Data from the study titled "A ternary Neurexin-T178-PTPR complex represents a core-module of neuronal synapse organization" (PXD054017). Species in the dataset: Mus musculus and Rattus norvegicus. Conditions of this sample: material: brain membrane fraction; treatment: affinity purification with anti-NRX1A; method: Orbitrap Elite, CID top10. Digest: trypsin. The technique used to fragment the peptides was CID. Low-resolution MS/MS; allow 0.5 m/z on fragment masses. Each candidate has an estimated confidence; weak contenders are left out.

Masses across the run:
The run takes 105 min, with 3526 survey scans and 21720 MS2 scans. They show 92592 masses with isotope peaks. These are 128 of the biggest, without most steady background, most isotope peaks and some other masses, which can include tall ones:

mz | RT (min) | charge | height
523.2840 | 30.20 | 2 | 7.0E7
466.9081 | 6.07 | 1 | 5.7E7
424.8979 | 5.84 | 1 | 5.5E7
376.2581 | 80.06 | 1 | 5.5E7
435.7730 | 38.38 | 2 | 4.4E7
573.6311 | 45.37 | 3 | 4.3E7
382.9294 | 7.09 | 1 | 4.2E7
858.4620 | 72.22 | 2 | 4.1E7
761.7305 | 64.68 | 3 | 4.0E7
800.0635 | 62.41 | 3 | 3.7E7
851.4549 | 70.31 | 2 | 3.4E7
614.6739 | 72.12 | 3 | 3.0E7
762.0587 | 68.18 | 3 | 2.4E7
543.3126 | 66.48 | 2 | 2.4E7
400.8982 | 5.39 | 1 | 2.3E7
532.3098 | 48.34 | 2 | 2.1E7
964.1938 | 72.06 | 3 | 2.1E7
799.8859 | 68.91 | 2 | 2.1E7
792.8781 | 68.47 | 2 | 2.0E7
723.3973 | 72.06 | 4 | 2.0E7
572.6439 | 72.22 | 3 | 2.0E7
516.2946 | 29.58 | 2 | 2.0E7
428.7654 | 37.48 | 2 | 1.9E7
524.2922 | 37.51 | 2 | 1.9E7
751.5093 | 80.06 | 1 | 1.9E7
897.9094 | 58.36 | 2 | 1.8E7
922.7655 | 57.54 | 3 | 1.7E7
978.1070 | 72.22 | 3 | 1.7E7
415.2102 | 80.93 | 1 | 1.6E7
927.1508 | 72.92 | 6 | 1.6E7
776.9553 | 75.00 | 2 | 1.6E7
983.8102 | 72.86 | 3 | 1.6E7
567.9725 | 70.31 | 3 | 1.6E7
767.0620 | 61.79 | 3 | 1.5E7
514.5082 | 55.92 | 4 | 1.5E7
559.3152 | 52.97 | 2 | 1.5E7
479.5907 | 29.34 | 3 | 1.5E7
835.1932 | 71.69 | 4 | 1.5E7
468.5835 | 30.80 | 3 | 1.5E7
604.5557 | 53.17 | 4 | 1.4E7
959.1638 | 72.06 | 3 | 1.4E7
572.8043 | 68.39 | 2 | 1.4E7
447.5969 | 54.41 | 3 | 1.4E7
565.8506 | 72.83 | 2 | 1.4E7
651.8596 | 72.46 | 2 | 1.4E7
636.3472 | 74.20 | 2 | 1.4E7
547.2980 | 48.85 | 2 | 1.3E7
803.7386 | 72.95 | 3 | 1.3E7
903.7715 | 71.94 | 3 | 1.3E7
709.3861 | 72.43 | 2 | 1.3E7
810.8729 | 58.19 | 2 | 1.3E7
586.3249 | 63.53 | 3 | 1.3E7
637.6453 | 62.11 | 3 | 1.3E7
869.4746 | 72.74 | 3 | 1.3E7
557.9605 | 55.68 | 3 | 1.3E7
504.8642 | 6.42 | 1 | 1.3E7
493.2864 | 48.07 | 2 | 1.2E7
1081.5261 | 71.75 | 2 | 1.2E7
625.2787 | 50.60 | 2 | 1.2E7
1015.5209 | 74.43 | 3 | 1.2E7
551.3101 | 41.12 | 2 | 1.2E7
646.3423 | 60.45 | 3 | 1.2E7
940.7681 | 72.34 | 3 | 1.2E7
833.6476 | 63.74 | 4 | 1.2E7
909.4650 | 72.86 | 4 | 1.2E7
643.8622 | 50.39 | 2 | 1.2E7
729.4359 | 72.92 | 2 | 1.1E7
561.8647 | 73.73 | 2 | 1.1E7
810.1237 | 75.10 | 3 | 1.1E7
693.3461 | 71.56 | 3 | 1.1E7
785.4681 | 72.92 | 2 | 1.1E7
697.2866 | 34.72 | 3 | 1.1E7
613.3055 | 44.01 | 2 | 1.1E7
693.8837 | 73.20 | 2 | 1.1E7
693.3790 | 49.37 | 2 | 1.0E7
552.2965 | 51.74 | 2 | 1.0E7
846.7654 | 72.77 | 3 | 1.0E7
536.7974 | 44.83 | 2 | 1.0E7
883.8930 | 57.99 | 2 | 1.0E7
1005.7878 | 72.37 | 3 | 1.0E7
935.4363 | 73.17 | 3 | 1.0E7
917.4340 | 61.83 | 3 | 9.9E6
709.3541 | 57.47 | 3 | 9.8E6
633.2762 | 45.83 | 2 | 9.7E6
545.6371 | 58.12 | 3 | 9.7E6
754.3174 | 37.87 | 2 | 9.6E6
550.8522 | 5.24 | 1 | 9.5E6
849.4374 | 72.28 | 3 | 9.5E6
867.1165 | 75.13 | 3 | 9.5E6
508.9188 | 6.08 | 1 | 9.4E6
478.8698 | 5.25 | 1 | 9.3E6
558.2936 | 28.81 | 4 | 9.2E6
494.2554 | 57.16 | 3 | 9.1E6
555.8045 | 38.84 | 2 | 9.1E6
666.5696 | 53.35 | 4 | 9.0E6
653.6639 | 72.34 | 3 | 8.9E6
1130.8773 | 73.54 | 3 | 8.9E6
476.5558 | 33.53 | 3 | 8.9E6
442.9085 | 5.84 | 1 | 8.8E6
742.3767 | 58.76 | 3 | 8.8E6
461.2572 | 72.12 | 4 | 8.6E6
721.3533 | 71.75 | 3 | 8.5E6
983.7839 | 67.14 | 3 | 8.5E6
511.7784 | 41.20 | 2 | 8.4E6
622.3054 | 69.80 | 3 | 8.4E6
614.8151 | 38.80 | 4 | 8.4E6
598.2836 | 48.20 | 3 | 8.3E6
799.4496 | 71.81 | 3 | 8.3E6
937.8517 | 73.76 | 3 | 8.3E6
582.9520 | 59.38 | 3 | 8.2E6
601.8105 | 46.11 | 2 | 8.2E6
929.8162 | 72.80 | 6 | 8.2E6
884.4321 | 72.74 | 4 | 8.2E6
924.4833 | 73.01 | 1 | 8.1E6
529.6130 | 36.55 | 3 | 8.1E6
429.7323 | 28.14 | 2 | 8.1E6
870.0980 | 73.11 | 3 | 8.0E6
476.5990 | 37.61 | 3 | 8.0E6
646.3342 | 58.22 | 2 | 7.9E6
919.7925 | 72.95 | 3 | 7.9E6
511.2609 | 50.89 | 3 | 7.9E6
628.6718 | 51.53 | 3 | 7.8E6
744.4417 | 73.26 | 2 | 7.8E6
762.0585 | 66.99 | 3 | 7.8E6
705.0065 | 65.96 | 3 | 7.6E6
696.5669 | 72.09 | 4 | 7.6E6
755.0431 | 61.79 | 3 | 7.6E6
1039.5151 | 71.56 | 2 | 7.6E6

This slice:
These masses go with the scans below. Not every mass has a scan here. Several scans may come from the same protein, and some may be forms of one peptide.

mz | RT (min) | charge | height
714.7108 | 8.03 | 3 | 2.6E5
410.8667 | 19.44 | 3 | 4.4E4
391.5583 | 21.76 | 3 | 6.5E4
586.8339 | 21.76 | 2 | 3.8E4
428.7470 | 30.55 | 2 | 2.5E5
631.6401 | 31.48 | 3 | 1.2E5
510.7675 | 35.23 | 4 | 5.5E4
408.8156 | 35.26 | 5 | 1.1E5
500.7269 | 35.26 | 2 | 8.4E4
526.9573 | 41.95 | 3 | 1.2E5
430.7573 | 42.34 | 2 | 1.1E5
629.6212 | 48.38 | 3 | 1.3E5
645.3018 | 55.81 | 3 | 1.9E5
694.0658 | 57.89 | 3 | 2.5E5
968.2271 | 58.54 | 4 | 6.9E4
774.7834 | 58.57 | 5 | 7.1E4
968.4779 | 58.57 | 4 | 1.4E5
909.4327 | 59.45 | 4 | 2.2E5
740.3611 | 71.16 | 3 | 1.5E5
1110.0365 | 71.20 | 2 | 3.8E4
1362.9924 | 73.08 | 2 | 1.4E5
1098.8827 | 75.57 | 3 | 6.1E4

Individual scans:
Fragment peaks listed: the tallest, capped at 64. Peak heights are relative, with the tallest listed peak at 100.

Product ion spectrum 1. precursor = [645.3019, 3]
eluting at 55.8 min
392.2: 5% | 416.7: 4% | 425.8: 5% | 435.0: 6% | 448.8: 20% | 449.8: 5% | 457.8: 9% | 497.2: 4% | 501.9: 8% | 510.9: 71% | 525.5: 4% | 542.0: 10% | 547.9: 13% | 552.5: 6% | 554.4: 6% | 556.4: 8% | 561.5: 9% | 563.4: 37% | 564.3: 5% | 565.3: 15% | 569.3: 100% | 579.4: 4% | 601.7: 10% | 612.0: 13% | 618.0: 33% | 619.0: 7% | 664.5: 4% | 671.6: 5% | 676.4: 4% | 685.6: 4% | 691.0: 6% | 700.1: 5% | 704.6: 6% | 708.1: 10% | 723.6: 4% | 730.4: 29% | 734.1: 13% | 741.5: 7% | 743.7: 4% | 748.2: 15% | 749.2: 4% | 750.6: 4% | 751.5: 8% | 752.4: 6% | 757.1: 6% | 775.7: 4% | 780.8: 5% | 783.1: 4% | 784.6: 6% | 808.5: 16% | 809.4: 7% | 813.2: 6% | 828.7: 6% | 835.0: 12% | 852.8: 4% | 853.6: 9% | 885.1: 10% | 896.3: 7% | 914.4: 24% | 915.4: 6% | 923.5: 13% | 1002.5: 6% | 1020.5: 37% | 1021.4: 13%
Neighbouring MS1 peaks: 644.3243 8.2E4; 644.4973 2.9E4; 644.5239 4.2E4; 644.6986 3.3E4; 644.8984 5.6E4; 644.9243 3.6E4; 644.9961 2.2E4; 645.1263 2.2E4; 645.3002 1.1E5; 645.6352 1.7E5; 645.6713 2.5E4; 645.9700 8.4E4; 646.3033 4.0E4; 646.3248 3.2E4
Fragment annotation:
- y5, 565.3
- y6, 751.5
- y7, 808.5
- y8, 923.5
- y9, 1020.5
- y9(2+), 510.9
- y10(2+), 561.5
- b5, 579.4
- b8, 914.4
- b8(2+), 457.8
- y9-H2O(2+), 501.9
- y15-H2O(2+), 853.6
- b8-H2O(2+), 448.8
- y7 13C, 809.4
- b8 13C, 915.4
- y9 13C, 1021.4
First choice: LPHC[+57.0215]ASM[+15.9949]TPDGWSFALK
Confidence in the match: 90%
Protein: Zona occludens protein 1 (Tjp1, B9EHJ3)

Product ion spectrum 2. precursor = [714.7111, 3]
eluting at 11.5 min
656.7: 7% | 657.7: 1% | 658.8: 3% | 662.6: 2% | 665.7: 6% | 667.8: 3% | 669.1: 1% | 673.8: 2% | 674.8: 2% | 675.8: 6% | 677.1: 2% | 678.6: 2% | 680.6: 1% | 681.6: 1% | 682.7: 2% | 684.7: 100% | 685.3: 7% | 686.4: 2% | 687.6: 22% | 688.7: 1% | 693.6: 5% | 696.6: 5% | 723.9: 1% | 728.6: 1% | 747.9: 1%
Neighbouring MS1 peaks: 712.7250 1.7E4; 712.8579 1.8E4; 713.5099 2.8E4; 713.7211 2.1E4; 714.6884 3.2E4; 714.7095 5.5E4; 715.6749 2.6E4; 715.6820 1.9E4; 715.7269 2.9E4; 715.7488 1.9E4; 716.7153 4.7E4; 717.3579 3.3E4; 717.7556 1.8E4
Fragment annotation:
- y11(2+) or b13(2+), 684.7
- y5 or b7, 687.6
First choice: ITGLNSTSIHSEKSQVERR
Confidence in the match: 60%
Not ruled out: other, probability 40%
Protein: Probable ATP-dependent RNA helicase DDX59 (Ddx59, Q9DBN9), if the peptide is right

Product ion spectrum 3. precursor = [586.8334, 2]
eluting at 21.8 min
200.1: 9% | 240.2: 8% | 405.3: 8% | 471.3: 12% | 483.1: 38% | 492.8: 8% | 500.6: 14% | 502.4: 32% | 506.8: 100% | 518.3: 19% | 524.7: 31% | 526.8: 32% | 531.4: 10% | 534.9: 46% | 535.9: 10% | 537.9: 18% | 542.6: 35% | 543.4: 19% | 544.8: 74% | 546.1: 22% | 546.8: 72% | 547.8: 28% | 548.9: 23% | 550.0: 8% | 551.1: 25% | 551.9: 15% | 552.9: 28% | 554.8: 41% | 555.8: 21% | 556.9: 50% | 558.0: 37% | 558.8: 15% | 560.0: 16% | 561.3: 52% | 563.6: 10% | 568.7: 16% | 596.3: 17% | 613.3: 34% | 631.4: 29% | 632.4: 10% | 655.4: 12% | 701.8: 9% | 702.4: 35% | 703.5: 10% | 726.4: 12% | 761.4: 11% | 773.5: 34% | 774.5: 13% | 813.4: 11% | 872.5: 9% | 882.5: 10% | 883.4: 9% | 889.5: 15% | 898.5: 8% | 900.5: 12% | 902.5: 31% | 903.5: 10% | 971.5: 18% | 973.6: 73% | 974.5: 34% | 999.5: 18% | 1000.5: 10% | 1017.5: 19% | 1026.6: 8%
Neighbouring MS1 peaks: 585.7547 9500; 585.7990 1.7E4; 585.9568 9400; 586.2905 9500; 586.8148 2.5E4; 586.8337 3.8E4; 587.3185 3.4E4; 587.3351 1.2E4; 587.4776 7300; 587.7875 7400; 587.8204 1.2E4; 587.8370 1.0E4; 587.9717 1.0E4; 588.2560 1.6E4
Fragment annotation:
- y5, 518.3
- y6, 631.4
- y7, 702.4
- y8, 773.5
- y9, 902.5
- y10, 973.6
- b2, 200.1
- b5, 471.3
- b7, 655.4
- b10, 898.5
- b11, 1026.6
- b9-H2O(2+), 405.3
- y6 13C, 632.4
- y7 13C, 703.5
- y8 13C, 774.5
- y9 13C, 903.5
- y10 13C, 974.5
First choice: AKAEAALTAAQK
Confidence in the match: 99%
Protein: Junctophilin-3 (Jph3, Q9ET77)

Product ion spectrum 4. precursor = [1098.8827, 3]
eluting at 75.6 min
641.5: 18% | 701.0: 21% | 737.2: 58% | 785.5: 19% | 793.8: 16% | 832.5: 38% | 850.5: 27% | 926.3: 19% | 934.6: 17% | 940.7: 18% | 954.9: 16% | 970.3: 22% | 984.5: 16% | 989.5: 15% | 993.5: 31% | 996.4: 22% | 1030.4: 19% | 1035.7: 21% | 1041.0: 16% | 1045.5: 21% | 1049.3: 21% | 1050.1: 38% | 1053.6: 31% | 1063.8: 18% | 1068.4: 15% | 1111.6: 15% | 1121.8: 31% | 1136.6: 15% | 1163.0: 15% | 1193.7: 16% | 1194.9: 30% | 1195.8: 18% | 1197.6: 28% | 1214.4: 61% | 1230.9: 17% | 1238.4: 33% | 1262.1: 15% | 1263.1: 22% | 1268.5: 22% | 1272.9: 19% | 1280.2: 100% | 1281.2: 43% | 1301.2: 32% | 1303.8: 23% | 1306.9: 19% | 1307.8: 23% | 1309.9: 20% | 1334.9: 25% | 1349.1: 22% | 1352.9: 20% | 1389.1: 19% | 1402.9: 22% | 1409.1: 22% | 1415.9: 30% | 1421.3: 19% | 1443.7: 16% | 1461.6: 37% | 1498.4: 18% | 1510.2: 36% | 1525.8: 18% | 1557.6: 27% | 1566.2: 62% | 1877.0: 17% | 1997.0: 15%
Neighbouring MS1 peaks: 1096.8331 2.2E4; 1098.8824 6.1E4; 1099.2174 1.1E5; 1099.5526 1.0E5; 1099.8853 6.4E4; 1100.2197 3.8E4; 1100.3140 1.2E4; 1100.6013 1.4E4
Fragment annotation:
- y7, 737.2
- y8, 850.5
- y11, 1193.7
- y13, 1443.7
- y18(2+), 993.5
- y21(2+), 1163.0
- y27(2+), 1510.2
- b10, 1197.6
- y24-H2O(2+), 1334.9
- b17-H2O, 1997.0
- b21-H2O(2+), 1214.4
First choice: EFQGFSQFLLLQALQTYSDDILSSETSVK
Confidence in the match: 90%
Protein: LIM domain only 7 (Lmo7, A0AAQ4VMW3)

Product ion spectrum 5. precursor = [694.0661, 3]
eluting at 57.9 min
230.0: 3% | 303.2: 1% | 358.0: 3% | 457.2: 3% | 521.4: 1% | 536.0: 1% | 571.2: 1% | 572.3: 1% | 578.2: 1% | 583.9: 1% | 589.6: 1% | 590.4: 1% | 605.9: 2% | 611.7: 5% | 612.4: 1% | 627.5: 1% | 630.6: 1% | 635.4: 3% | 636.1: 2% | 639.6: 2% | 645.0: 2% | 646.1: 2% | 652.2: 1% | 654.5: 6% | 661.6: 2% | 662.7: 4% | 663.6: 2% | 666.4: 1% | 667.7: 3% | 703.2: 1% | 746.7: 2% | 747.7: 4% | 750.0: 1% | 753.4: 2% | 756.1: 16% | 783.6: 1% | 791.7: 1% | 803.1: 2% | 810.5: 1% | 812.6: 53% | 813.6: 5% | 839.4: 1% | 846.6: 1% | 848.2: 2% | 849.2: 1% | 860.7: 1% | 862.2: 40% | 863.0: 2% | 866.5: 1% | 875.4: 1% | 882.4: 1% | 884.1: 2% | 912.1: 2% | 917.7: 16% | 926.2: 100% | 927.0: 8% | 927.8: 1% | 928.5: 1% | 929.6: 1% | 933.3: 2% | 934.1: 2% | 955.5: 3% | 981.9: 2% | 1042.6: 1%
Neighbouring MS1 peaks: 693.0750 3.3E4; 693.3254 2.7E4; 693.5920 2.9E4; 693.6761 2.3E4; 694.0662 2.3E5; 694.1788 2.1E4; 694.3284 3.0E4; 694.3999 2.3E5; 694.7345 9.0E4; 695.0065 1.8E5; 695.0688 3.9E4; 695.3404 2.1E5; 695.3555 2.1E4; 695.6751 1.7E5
Fragment annotation:
- y10(2+), 635.4
- y12(2+), 756.1
- y13(2+), 812.6
- y14(2+), 862.2
- y15(2+), 926.2
- b2, 230.0
- b3, 358.0
- b4, 457.2
First choice: TQQVLQLQVLQLQQEKR
Confidence in the match: 99%
Protein: Leucine zipper putative tumor suppressor 1 (Lzts1, P60853)

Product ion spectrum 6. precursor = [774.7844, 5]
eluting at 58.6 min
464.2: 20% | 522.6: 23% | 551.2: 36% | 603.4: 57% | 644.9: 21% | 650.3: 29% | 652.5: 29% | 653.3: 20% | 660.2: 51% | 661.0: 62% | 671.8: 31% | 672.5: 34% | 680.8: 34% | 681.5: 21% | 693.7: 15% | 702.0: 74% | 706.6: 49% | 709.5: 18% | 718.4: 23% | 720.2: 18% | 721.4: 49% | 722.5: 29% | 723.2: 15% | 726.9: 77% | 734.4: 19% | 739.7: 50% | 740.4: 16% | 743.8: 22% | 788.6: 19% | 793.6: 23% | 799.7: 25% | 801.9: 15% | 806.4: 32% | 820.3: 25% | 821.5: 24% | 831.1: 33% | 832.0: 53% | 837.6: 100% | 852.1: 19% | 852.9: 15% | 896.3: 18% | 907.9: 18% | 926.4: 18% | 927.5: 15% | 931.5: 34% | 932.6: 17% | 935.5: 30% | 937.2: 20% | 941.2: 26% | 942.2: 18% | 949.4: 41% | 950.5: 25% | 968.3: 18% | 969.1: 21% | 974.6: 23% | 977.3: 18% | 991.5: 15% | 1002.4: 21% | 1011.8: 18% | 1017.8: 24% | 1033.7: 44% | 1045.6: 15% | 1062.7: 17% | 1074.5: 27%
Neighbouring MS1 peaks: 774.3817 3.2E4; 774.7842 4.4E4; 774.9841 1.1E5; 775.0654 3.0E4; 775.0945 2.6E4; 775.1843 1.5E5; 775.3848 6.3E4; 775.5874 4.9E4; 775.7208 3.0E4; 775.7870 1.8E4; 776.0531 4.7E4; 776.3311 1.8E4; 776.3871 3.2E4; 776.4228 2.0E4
Fragment annotation:
- y4, 464.2
- y5, 551.2
- y7, 721.4
- y8, 820.3
- y9, 949.4
- b16(2+), 926.4
- b17(2+), 977.3
- b18(2+), 1033.7
- b22(3+), 837.6
- y6 or b6-H2O, 650.3
- y7 13C, 722.5
- y9 13C, 950.5
First choice: HKDSLSNYVFQGQHPLTLNESNPNTVEVAVSTESK
Confidence in the match: 99%
Protein: Glutamate receptor ionotropic, NMDA 2A (Grin2a, P35436)

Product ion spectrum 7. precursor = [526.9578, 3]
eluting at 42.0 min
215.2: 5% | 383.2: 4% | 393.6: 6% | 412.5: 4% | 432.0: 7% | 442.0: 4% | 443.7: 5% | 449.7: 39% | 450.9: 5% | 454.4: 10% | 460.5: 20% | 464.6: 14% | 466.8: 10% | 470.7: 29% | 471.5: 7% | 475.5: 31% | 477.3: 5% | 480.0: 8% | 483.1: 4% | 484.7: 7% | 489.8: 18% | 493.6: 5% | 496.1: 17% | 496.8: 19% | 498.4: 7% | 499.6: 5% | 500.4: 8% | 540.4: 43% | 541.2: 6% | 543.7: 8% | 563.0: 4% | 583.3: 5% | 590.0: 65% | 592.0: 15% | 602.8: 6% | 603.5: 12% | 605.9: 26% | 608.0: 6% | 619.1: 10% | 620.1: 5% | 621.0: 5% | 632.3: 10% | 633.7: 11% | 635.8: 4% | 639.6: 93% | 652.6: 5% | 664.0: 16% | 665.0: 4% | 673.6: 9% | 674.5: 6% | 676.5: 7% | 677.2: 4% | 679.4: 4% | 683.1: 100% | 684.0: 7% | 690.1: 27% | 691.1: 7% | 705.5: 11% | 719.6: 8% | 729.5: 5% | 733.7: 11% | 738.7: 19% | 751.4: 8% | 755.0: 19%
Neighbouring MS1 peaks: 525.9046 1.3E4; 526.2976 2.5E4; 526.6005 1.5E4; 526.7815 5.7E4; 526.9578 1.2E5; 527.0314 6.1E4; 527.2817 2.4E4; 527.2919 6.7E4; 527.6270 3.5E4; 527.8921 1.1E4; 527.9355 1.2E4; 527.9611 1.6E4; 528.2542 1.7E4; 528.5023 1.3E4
Fragment annotation:
- y7, 751.4
- y9(2+), 489.8
- y10(2+), 540.4
- y11(2+), 590.0
- y12(2+), 639.6
- y13(2+), 683.1
- y14(2+), 733.7
- b2, 215.2
- b5, 500.4
- b4-H2O, 383.2
- b6-H2O, 583.3
- y8(2+) or b9-H2O(2+), 454.4
First choice: LTSVVTARPFGTSSR
Confidence in the match: 99%
Protein: LIM domain only 7 (Lmo7, A0AAQ4VMW3)

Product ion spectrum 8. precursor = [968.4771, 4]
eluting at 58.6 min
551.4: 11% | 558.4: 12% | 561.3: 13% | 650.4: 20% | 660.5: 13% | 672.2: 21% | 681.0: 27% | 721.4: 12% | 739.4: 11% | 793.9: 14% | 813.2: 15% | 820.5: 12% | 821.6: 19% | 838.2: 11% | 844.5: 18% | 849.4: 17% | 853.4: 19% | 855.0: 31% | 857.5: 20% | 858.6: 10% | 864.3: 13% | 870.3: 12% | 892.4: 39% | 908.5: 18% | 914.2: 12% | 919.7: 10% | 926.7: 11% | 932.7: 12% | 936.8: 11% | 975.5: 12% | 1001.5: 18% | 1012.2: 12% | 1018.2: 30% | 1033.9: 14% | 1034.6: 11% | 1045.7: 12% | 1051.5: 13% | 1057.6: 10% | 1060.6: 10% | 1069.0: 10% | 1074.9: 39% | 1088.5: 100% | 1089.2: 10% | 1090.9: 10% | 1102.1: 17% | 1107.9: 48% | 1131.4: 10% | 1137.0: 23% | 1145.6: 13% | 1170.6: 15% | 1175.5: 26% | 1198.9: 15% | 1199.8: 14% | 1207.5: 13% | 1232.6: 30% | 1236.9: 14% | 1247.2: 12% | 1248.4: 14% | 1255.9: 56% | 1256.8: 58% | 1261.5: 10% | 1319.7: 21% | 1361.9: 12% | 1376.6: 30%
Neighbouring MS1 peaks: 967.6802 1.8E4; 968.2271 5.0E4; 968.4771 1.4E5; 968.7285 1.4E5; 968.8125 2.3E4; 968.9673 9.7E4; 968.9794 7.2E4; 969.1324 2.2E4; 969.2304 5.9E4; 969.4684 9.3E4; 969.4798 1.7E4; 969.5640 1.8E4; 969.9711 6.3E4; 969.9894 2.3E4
Fragment annotation:
- y5, 551.4
- y6, 650.4
- y7, 721.4
- y8, 820.5
- y13(2+), 681.0
- b11, 1319.7
- b11(2+), 660.5
- b12, 1376.6
- b14(2+), 821.6
- b16(2+), 926.7
- b18(2+), 1033.9
- b19(2+), 1090.9
- b21(2+), 1198.9
- b22(2+), 1255.9
First choice: HKDSLSNYVFQGQHPLTLNESNPNTVEVAVSTESK at M+1
Confidence in the match: 30%
Not ruled out: HKDSLSN[+0.9840]YVFQGQHPLTLNESNPNTVEVAVSTESK, probability 25%; HKDSLSNYVFQGQ[+0.9840]HPLTLNESNPNTVEVAVSTESK, probability 10%; HKDSLSNYVFQGQHPLTLN[+0.9840]ESNPNTVEVAVSTESK, probability 5%; other, probability 30%
Protein: Glutamate receptor ionotropic, NMDA 2A (Grin2a, P35436), if the peptide is right

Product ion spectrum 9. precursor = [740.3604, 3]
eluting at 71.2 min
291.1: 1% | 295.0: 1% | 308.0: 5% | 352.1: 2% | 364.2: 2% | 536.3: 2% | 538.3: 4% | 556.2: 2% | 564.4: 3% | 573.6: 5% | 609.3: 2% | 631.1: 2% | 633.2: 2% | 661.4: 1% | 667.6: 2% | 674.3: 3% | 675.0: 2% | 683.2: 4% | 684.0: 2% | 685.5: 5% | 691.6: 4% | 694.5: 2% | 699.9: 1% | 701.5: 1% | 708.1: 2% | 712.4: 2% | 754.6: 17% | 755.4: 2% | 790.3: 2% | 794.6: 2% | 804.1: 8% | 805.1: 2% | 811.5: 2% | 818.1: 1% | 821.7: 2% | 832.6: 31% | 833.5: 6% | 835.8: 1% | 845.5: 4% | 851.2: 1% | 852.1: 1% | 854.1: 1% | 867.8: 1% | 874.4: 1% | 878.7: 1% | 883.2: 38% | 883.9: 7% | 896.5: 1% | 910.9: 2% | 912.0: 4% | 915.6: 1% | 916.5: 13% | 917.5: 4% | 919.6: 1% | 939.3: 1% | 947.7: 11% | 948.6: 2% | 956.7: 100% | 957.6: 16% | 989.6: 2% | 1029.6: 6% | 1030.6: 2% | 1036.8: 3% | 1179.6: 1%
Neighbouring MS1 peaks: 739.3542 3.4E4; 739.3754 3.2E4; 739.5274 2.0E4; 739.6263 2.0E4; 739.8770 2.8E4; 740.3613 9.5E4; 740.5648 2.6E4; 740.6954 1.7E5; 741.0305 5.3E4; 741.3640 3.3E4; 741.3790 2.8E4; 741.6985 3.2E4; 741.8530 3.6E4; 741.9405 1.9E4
Fragment annotation:
- y9, 989.6
- y10(2+), 573.6
- y12(2+), 674.3
- y13(2+), 754.6
- y14(2+), 804.1
- y15(2+), 832.6
- y16(2+), 883.2
- y17(2+), 956.7
- y18(2+), 1036.8
- y18(3+), 691.6
- b2, 308.0
- b4, 556.2
- b6, 712.4
- y10-H2O(2+), 564.4
- y17-H2O(2+), 947.7
First choice: FC[+57.0215]FTGVC[+57.0215]SDRPGLLFSISR
Confidence in the match: 99%
Protein: Glutamate receptor ionotropic, NMDA 2A (Grin2a, P35436)

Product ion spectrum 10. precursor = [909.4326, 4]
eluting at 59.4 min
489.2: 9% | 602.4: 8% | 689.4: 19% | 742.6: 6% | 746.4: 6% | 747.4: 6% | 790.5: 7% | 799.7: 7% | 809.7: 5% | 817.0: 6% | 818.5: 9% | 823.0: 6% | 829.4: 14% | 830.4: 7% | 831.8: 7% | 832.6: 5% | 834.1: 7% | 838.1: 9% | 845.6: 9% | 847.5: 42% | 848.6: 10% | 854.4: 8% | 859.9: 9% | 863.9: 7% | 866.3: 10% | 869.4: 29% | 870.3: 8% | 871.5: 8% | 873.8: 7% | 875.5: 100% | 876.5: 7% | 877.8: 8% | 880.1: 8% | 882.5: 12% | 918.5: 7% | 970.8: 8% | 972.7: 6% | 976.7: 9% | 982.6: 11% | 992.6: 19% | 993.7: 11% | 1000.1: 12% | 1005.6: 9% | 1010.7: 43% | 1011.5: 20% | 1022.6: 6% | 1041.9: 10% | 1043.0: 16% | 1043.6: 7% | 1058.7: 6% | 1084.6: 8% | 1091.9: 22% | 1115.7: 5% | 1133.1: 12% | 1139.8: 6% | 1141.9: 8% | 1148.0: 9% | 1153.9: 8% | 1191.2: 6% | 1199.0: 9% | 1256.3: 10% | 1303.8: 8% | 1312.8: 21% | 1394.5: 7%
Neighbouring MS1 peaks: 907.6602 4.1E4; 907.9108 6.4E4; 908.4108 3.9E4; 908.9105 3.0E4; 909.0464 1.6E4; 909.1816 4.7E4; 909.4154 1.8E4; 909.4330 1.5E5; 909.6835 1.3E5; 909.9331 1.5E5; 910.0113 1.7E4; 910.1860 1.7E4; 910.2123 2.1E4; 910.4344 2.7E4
Fragment annotation:
- y4, 489.2
- y5, 602.4
- y6, 689.4
- y7, 790.5
- y8, 847.5
- y9, 1010.7
- y18(2+), 1000.1
- b13(2+), 818.5
- b15(2+), 918.5
- b18(2+), 1084.6
- b19(2+), 1141.9
- b20(2+), 1199.0
- b21(2+), 1256.3
- b21(3+), 838.1
- b22(2+), 1312.8
- b22(3+), 875.5
- b23(2+), 1394.5
- b25(3+), 982.6
- b28(3+), 1091.9
- y8-H2O, 829.4
- y9-H2O, 992.6
- b22-H2O(2+), 1303.8
- y8 13C, 848.6
- y9-H2O 13C, 993.7
- y9 13C, 1011.5
First choice: EQM[+15.9949]EKDIQDNKFIEAGQFNDNLYGTSIQSVR at M+1
Confidence in the match: 98%
Protein: Disks large homolog 3 (Dlg3, P70175)

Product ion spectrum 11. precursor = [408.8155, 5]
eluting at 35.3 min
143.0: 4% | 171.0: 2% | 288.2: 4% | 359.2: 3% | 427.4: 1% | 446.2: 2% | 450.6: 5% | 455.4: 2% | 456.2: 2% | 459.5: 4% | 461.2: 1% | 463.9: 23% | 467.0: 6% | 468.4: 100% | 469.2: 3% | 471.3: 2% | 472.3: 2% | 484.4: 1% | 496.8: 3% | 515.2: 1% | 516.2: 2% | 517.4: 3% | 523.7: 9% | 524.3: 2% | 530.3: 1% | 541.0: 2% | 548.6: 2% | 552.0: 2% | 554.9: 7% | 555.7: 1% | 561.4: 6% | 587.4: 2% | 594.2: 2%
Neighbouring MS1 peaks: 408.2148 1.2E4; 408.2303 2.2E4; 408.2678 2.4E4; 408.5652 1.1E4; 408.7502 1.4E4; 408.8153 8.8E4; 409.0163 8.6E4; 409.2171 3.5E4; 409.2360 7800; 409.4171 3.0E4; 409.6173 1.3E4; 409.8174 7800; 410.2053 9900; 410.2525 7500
Fragment annotation:
- y2, 288.2
- y3, 359.2
- b14(3+), 523.7
- a2, 143.0
First choice: GLAHLHSHNYVHSDLALR
Confidence in the match: 99%
Protein: Serine/threonine-protein kinase LMTK3 (Lmtk3, Q5XJV6)

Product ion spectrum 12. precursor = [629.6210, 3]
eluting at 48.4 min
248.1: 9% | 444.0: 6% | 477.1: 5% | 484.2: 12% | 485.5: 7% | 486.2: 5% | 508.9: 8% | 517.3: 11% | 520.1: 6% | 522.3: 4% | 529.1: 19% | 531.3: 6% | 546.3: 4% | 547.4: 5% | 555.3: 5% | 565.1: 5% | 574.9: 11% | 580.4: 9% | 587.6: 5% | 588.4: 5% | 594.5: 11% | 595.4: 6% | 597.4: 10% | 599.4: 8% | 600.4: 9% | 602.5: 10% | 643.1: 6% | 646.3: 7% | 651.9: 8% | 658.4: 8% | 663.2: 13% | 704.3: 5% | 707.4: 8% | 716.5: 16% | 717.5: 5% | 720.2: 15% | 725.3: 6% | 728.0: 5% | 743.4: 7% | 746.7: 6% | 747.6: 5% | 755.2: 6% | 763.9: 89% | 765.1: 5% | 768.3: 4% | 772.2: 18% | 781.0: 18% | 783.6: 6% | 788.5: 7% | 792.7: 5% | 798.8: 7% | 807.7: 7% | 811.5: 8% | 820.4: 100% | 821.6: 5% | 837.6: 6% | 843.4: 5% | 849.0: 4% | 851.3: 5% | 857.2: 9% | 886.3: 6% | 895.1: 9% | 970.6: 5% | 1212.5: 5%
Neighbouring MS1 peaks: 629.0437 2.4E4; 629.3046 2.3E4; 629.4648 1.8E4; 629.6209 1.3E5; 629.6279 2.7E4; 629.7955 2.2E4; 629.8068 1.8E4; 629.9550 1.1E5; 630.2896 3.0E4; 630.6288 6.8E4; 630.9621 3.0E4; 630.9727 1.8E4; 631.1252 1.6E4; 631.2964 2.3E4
Fragment annotation:
- y5, 707.4
- y7, 851.3
- y10, 1212.5
- y11(2+), 663.2
- y12(2+), 720.2
- y13(2+), 763.9
- y14(2+), 820.4
- b2, 248.1
- b7, 772.2
- b15(2+), 857.2
- y14-H2O(2+), 811.5
First choice: SC[+57.0215]LSNLPTYSGHFTM[+15.9949]R
Confidence in the match: 99%
Protein: Glutamate receptor ionotropic, NMDA 2A (Grin2a, P35436)

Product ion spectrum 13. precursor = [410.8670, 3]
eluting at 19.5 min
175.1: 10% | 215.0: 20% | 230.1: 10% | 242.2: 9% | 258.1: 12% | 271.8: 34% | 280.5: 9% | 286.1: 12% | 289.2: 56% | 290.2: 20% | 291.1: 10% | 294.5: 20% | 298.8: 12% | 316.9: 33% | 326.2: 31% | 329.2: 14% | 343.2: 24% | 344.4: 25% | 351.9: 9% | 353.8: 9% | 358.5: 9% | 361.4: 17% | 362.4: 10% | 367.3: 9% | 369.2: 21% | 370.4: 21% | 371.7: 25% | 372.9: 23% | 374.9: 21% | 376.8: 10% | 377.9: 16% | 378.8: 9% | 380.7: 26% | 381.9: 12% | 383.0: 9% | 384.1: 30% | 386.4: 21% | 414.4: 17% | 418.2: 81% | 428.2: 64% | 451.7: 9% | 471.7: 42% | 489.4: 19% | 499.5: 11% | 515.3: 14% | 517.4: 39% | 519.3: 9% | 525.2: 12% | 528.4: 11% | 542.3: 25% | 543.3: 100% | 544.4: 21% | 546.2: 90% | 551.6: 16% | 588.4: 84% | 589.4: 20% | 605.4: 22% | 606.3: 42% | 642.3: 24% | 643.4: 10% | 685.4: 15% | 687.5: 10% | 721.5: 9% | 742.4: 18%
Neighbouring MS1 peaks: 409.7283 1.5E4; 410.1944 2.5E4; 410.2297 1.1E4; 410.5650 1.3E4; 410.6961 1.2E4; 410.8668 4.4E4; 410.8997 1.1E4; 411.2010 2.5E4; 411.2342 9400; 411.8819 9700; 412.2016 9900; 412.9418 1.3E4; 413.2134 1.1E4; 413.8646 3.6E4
Fragment annotation:
- y1, 175.1
- y3, 289.2
- y4, 418.2
- y5, 489.4
- y6, 546.2
- y7(2+), 353.8
- y9(2+), 451.7
- b3, 329.2
- b4, 428.2
- b5, 525.2
- b6, 685.4
- b6(2+), 343.2
- b7, 742.4
- b7(2+), 371.7
- b9(2+), 471.7
First choice: KAEVPC[+57.0215]GAEGGR
Confidence in the match: 99%
Protein: Coiled-coil domain-containing protein 177 (Ccdc177, Q3UHB8)

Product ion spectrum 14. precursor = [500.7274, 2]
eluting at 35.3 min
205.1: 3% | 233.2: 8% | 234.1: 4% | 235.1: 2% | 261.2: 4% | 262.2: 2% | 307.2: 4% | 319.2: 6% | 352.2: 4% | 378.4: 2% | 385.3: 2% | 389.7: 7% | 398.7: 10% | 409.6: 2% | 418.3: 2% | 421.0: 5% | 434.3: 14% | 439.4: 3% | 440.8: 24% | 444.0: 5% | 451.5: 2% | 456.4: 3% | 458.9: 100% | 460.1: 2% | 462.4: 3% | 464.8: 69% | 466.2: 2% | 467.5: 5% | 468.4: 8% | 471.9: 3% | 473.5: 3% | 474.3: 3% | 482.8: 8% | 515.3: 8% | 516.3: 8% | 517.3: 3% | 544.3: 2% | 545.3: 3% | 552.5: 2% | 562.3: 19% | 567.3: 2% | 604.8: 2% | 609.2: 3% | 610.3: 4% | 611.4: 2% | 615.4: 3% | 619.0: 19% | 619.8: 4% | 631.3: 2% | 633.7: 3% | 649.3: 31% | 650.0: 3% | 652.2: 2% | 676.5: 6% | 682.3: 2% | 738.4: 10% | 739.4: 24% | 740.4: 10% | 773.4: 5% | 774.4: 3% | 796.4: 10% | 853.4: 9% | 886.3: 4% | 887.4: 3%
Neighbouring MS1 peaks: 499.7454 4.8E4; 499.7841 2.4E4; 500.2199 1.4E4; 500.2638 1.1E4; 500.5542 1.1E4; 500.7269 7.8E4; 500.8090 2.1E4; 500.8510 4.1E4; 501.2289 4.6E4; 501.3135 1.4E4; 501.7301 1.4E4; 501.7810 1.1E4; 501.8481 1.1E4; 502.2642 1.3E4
Fragment annotation:
- y3, 319.2
- y4, 434.3
- y5, 562.3
- y6, 649.3
- y7, 796.4
- y7(2+), 398.7
- y8, 853.4
- b2, 205.1
- b3, 352.2
- b4, 439.4
- b5, 567.3
- b6, 682.3
- y5-H2O, 544.3
- y5-NH3, 545.3
- y6-H2O, 631.3
First choice: FGFSQDSGR
Confidence in the match: 99%
Protein: Leucine zipper putative tumor suppressor 1 (Lzts1, P60853)

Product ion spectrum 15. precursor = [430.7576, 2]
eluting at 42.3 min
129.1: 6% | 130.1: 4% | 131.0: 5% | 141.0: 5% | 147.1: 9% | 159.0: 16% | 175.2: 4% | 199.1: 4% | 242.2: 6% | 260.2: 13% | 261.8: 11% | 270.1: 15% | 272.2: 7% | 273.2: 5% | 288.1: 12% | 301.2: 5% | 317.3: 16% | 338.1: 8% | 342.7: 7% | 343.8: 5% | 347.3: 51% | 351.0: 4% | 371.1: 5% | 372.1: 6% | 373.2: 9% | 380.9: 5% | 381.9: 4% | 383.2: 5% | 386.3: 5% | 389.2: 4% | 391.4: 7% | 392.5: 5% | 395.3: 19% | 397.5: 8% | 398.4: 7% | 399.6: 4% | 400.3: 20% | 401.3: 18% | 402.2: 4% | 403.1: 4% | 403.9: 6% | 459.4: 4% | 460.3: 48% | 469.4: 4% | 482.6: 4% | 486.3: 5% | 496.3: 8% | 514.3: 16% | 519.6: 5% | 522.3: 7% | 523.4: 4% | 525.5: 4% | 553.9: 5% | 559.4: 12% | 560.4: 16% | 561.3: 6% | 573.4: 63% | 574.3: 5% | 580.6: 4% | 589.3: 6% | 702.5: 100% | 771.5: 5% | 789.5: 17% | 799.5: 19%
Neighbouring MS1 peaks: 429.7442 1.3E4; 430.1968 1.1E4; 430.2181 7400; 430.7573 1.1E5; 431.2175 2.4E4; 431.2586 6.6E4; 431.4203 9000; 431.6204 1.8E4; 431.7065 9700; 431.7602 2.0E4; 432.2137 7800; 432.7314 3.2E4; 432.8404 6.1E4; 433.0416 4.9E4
Fragment annotation:
- y1, 147.1
- y2, 260.2
- y3, 347.3
- y4, 460.3
- y5, 573.4
- y6, 702.5
- y7, 789.5
- y7(2+), 395.3
- b2, 159.0
- b3, 288.1
- b5, 514.3
- y1-H2O, 129.1
- y7-H2O, 771.5
- b2-H2O, 141.0
- b3-H2O, 270.1
- b4-H2O, 383.2
- b5-H2O, 496.3
- a2, 131.0
- a4, 373.2
- a5, 486.3
- y5 13C, 574.3
First choice: ASEILSLK
Confidence in the match: 99%
Protein: Leucine zipper putative tumor suppressor 1 (Lzts1, P60853)

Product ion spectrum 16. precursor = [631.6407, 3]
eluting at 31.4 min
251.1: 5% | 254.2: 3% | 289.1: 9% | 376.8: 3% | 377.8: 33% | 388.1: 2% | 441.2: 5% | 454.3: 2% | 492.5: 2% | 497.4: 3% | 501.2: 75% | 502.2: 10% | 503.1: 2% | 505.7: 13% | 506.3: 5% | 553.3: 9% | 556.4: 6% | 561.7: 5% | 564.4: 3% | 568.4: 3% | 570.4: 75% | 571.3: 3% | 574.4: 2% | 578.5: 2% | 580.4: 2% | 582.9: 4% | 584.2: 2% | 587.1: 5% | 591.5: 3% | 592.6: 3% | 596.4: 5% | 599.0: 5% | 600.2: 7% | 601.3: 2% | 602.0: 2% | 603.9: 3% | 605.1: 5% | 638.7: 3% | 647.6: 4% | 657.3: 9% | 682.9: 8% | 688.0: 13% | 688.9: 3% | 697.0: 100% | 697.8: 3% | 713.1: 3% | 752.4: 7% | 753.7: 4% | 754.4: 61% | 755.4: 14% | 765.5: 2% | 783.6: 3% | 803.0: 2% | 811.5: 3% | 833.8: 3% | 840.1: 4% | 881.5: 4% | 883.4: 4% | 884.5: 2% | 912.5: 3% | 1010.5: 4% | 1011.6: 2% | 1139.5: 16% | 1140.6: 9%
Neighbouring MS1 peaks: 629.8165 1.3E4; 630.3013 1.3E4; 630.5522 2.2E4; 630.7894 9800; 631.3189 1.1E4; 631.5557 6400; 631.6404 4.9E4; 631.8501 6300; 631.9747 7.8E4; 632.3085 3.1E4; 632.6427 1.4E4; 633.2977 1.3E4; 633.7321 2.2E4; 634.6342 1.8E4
Fragment annotation:
- y2, 289.1
- y4, 501.2
- y4(2+), 251.1
- y6, 657.3
- y7, 754.4
- y7(2+), 377.8
- y8, 883.4
- b4, 454.3
- b5, 553.3
- b7, 752.4
- b8, 881.5
- b8(2+), 441.2
- b9, 1010.5
- b9(2+), 505.7
- b10, 1139.5
- b10(2+), 570.4
- b13(2+), 697.0
- b15(2+), 803.0
- b13-H2O(2+), 688.0
- y4 13C, 502.2
- y7 13C, 755.4
- y8 13C, 884.5
- b9 13C, 1011.6
- b10 13C, 1140.6
First choice: ARPEVAQEEEPGVPDNR
Confidence in the match: 99%
Protein: Serine/threonine-protein kinase LMTK3 (Lmtk3, Q5XJV6)

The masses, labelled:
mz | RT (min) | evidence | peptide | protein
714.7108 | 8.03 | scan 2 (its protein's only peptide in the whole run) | ITGLNSTSIHSEKSQVERR (uncertain) | Ddx59, if the peptide is right (rests on one peptide)
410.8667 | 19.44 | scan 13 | KAEVPC[+57.0215]GAEGGR | Ccdc177
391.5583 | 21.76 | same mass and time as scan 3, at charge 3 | AKAEAALTAAQK | Jph3
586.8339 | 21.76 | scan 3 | AKAEAALTAAQK | Jph3
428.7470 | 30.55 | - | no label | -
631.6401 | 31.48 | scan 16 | ARPEVAQEEEPGVPDNR | Lmtk3
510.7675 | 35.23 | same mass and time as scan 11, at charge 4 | GLAHLHSHNYVHSDLALR | Lmtk3
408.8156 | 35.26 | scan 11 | GLAHLHSHNYVHSDLALR | Lmtk3
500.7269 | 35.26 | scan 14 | FGFSQDSGR | Lzts1
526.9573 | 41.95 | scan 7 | LTSVVTARPFGTSSR | Lmo7
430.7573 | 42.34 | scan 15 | ASEILSLK | Lzts1
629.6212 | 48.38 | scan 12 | SC[+57.0215]LSNLPTYSGHFTM[+15.9949]R | Grin2a
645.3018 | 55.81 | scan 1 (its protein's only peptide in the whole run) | LPHC[+57.0215]ASM[+15.9949]TPDGWSFALK | Tjp1 (rests on one peptide)
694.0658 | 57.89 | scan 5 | TQQVLQLQVLQLQQEKR | Lzts1
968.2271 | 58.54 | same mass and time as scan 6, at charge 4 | HKDSLSNYVFQGQHPLTLNESNPNTVEVAVSTESK | Grin2a
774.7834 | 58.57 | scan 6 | HKDSLSNYVFQGQHPLTLNESNPNTVEVAVSTESK | Grin2a
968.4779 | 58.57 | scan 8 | HKDSLSNYVFQGQHPLTLNESNPNTVEVAVSTESK at M+1 (only a guess) | Grin2a, if the peptide is right
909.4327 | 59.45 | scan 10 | EQM[+15.9949]EKDIQDNKFIEAGQFNDNLYGTSIQSVR at M+1 | Dlg3
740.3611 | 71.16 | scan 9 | FC[+57.0215]FTGVC[+57.0215]SDRPGLLFSISR | Grin2a
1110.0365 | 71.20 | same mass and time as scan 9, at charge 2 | FC[+57.0215]FTGVC[+57.0215]SDRPGLLFSISR | Grin2a
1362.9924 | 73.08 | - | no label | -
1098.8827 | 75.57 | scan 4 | EFQGFSQFLLLQALQTYSDDILSSETSVK | Lmo7

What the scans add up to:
- Scans 4 and 7: 2 peptides of LIM domain only 7 (Lmo7, A0AAQ4VMW3). These scans cover residues 394-422 and 903-917 of its 1713 residues.
- Scans 5, 14 and 15: 3 peptides of Leucine zipper putative tumor suppressor 1 (Lzts1, P60853). These scans cover residues 44-52, 325-341 and 407-414 of its 599 residues.
- Scans 6, 9 and 12: 3 peptides of Glutamate receptor ionotropic, NMDA 2A (Grin2a, P35436). These scans cover residues 847-865, 971-1005 and 1216-1231 of its 1464 residues. Scan 8 may belong here too.
- Scans 11 and 16: 2 peptides of Serine/threonine-protein kinase LMTK3 (Lmtk3, Q5XJV6). These scans cover residues 253-270 and 1139-1155 of its 1424 residues.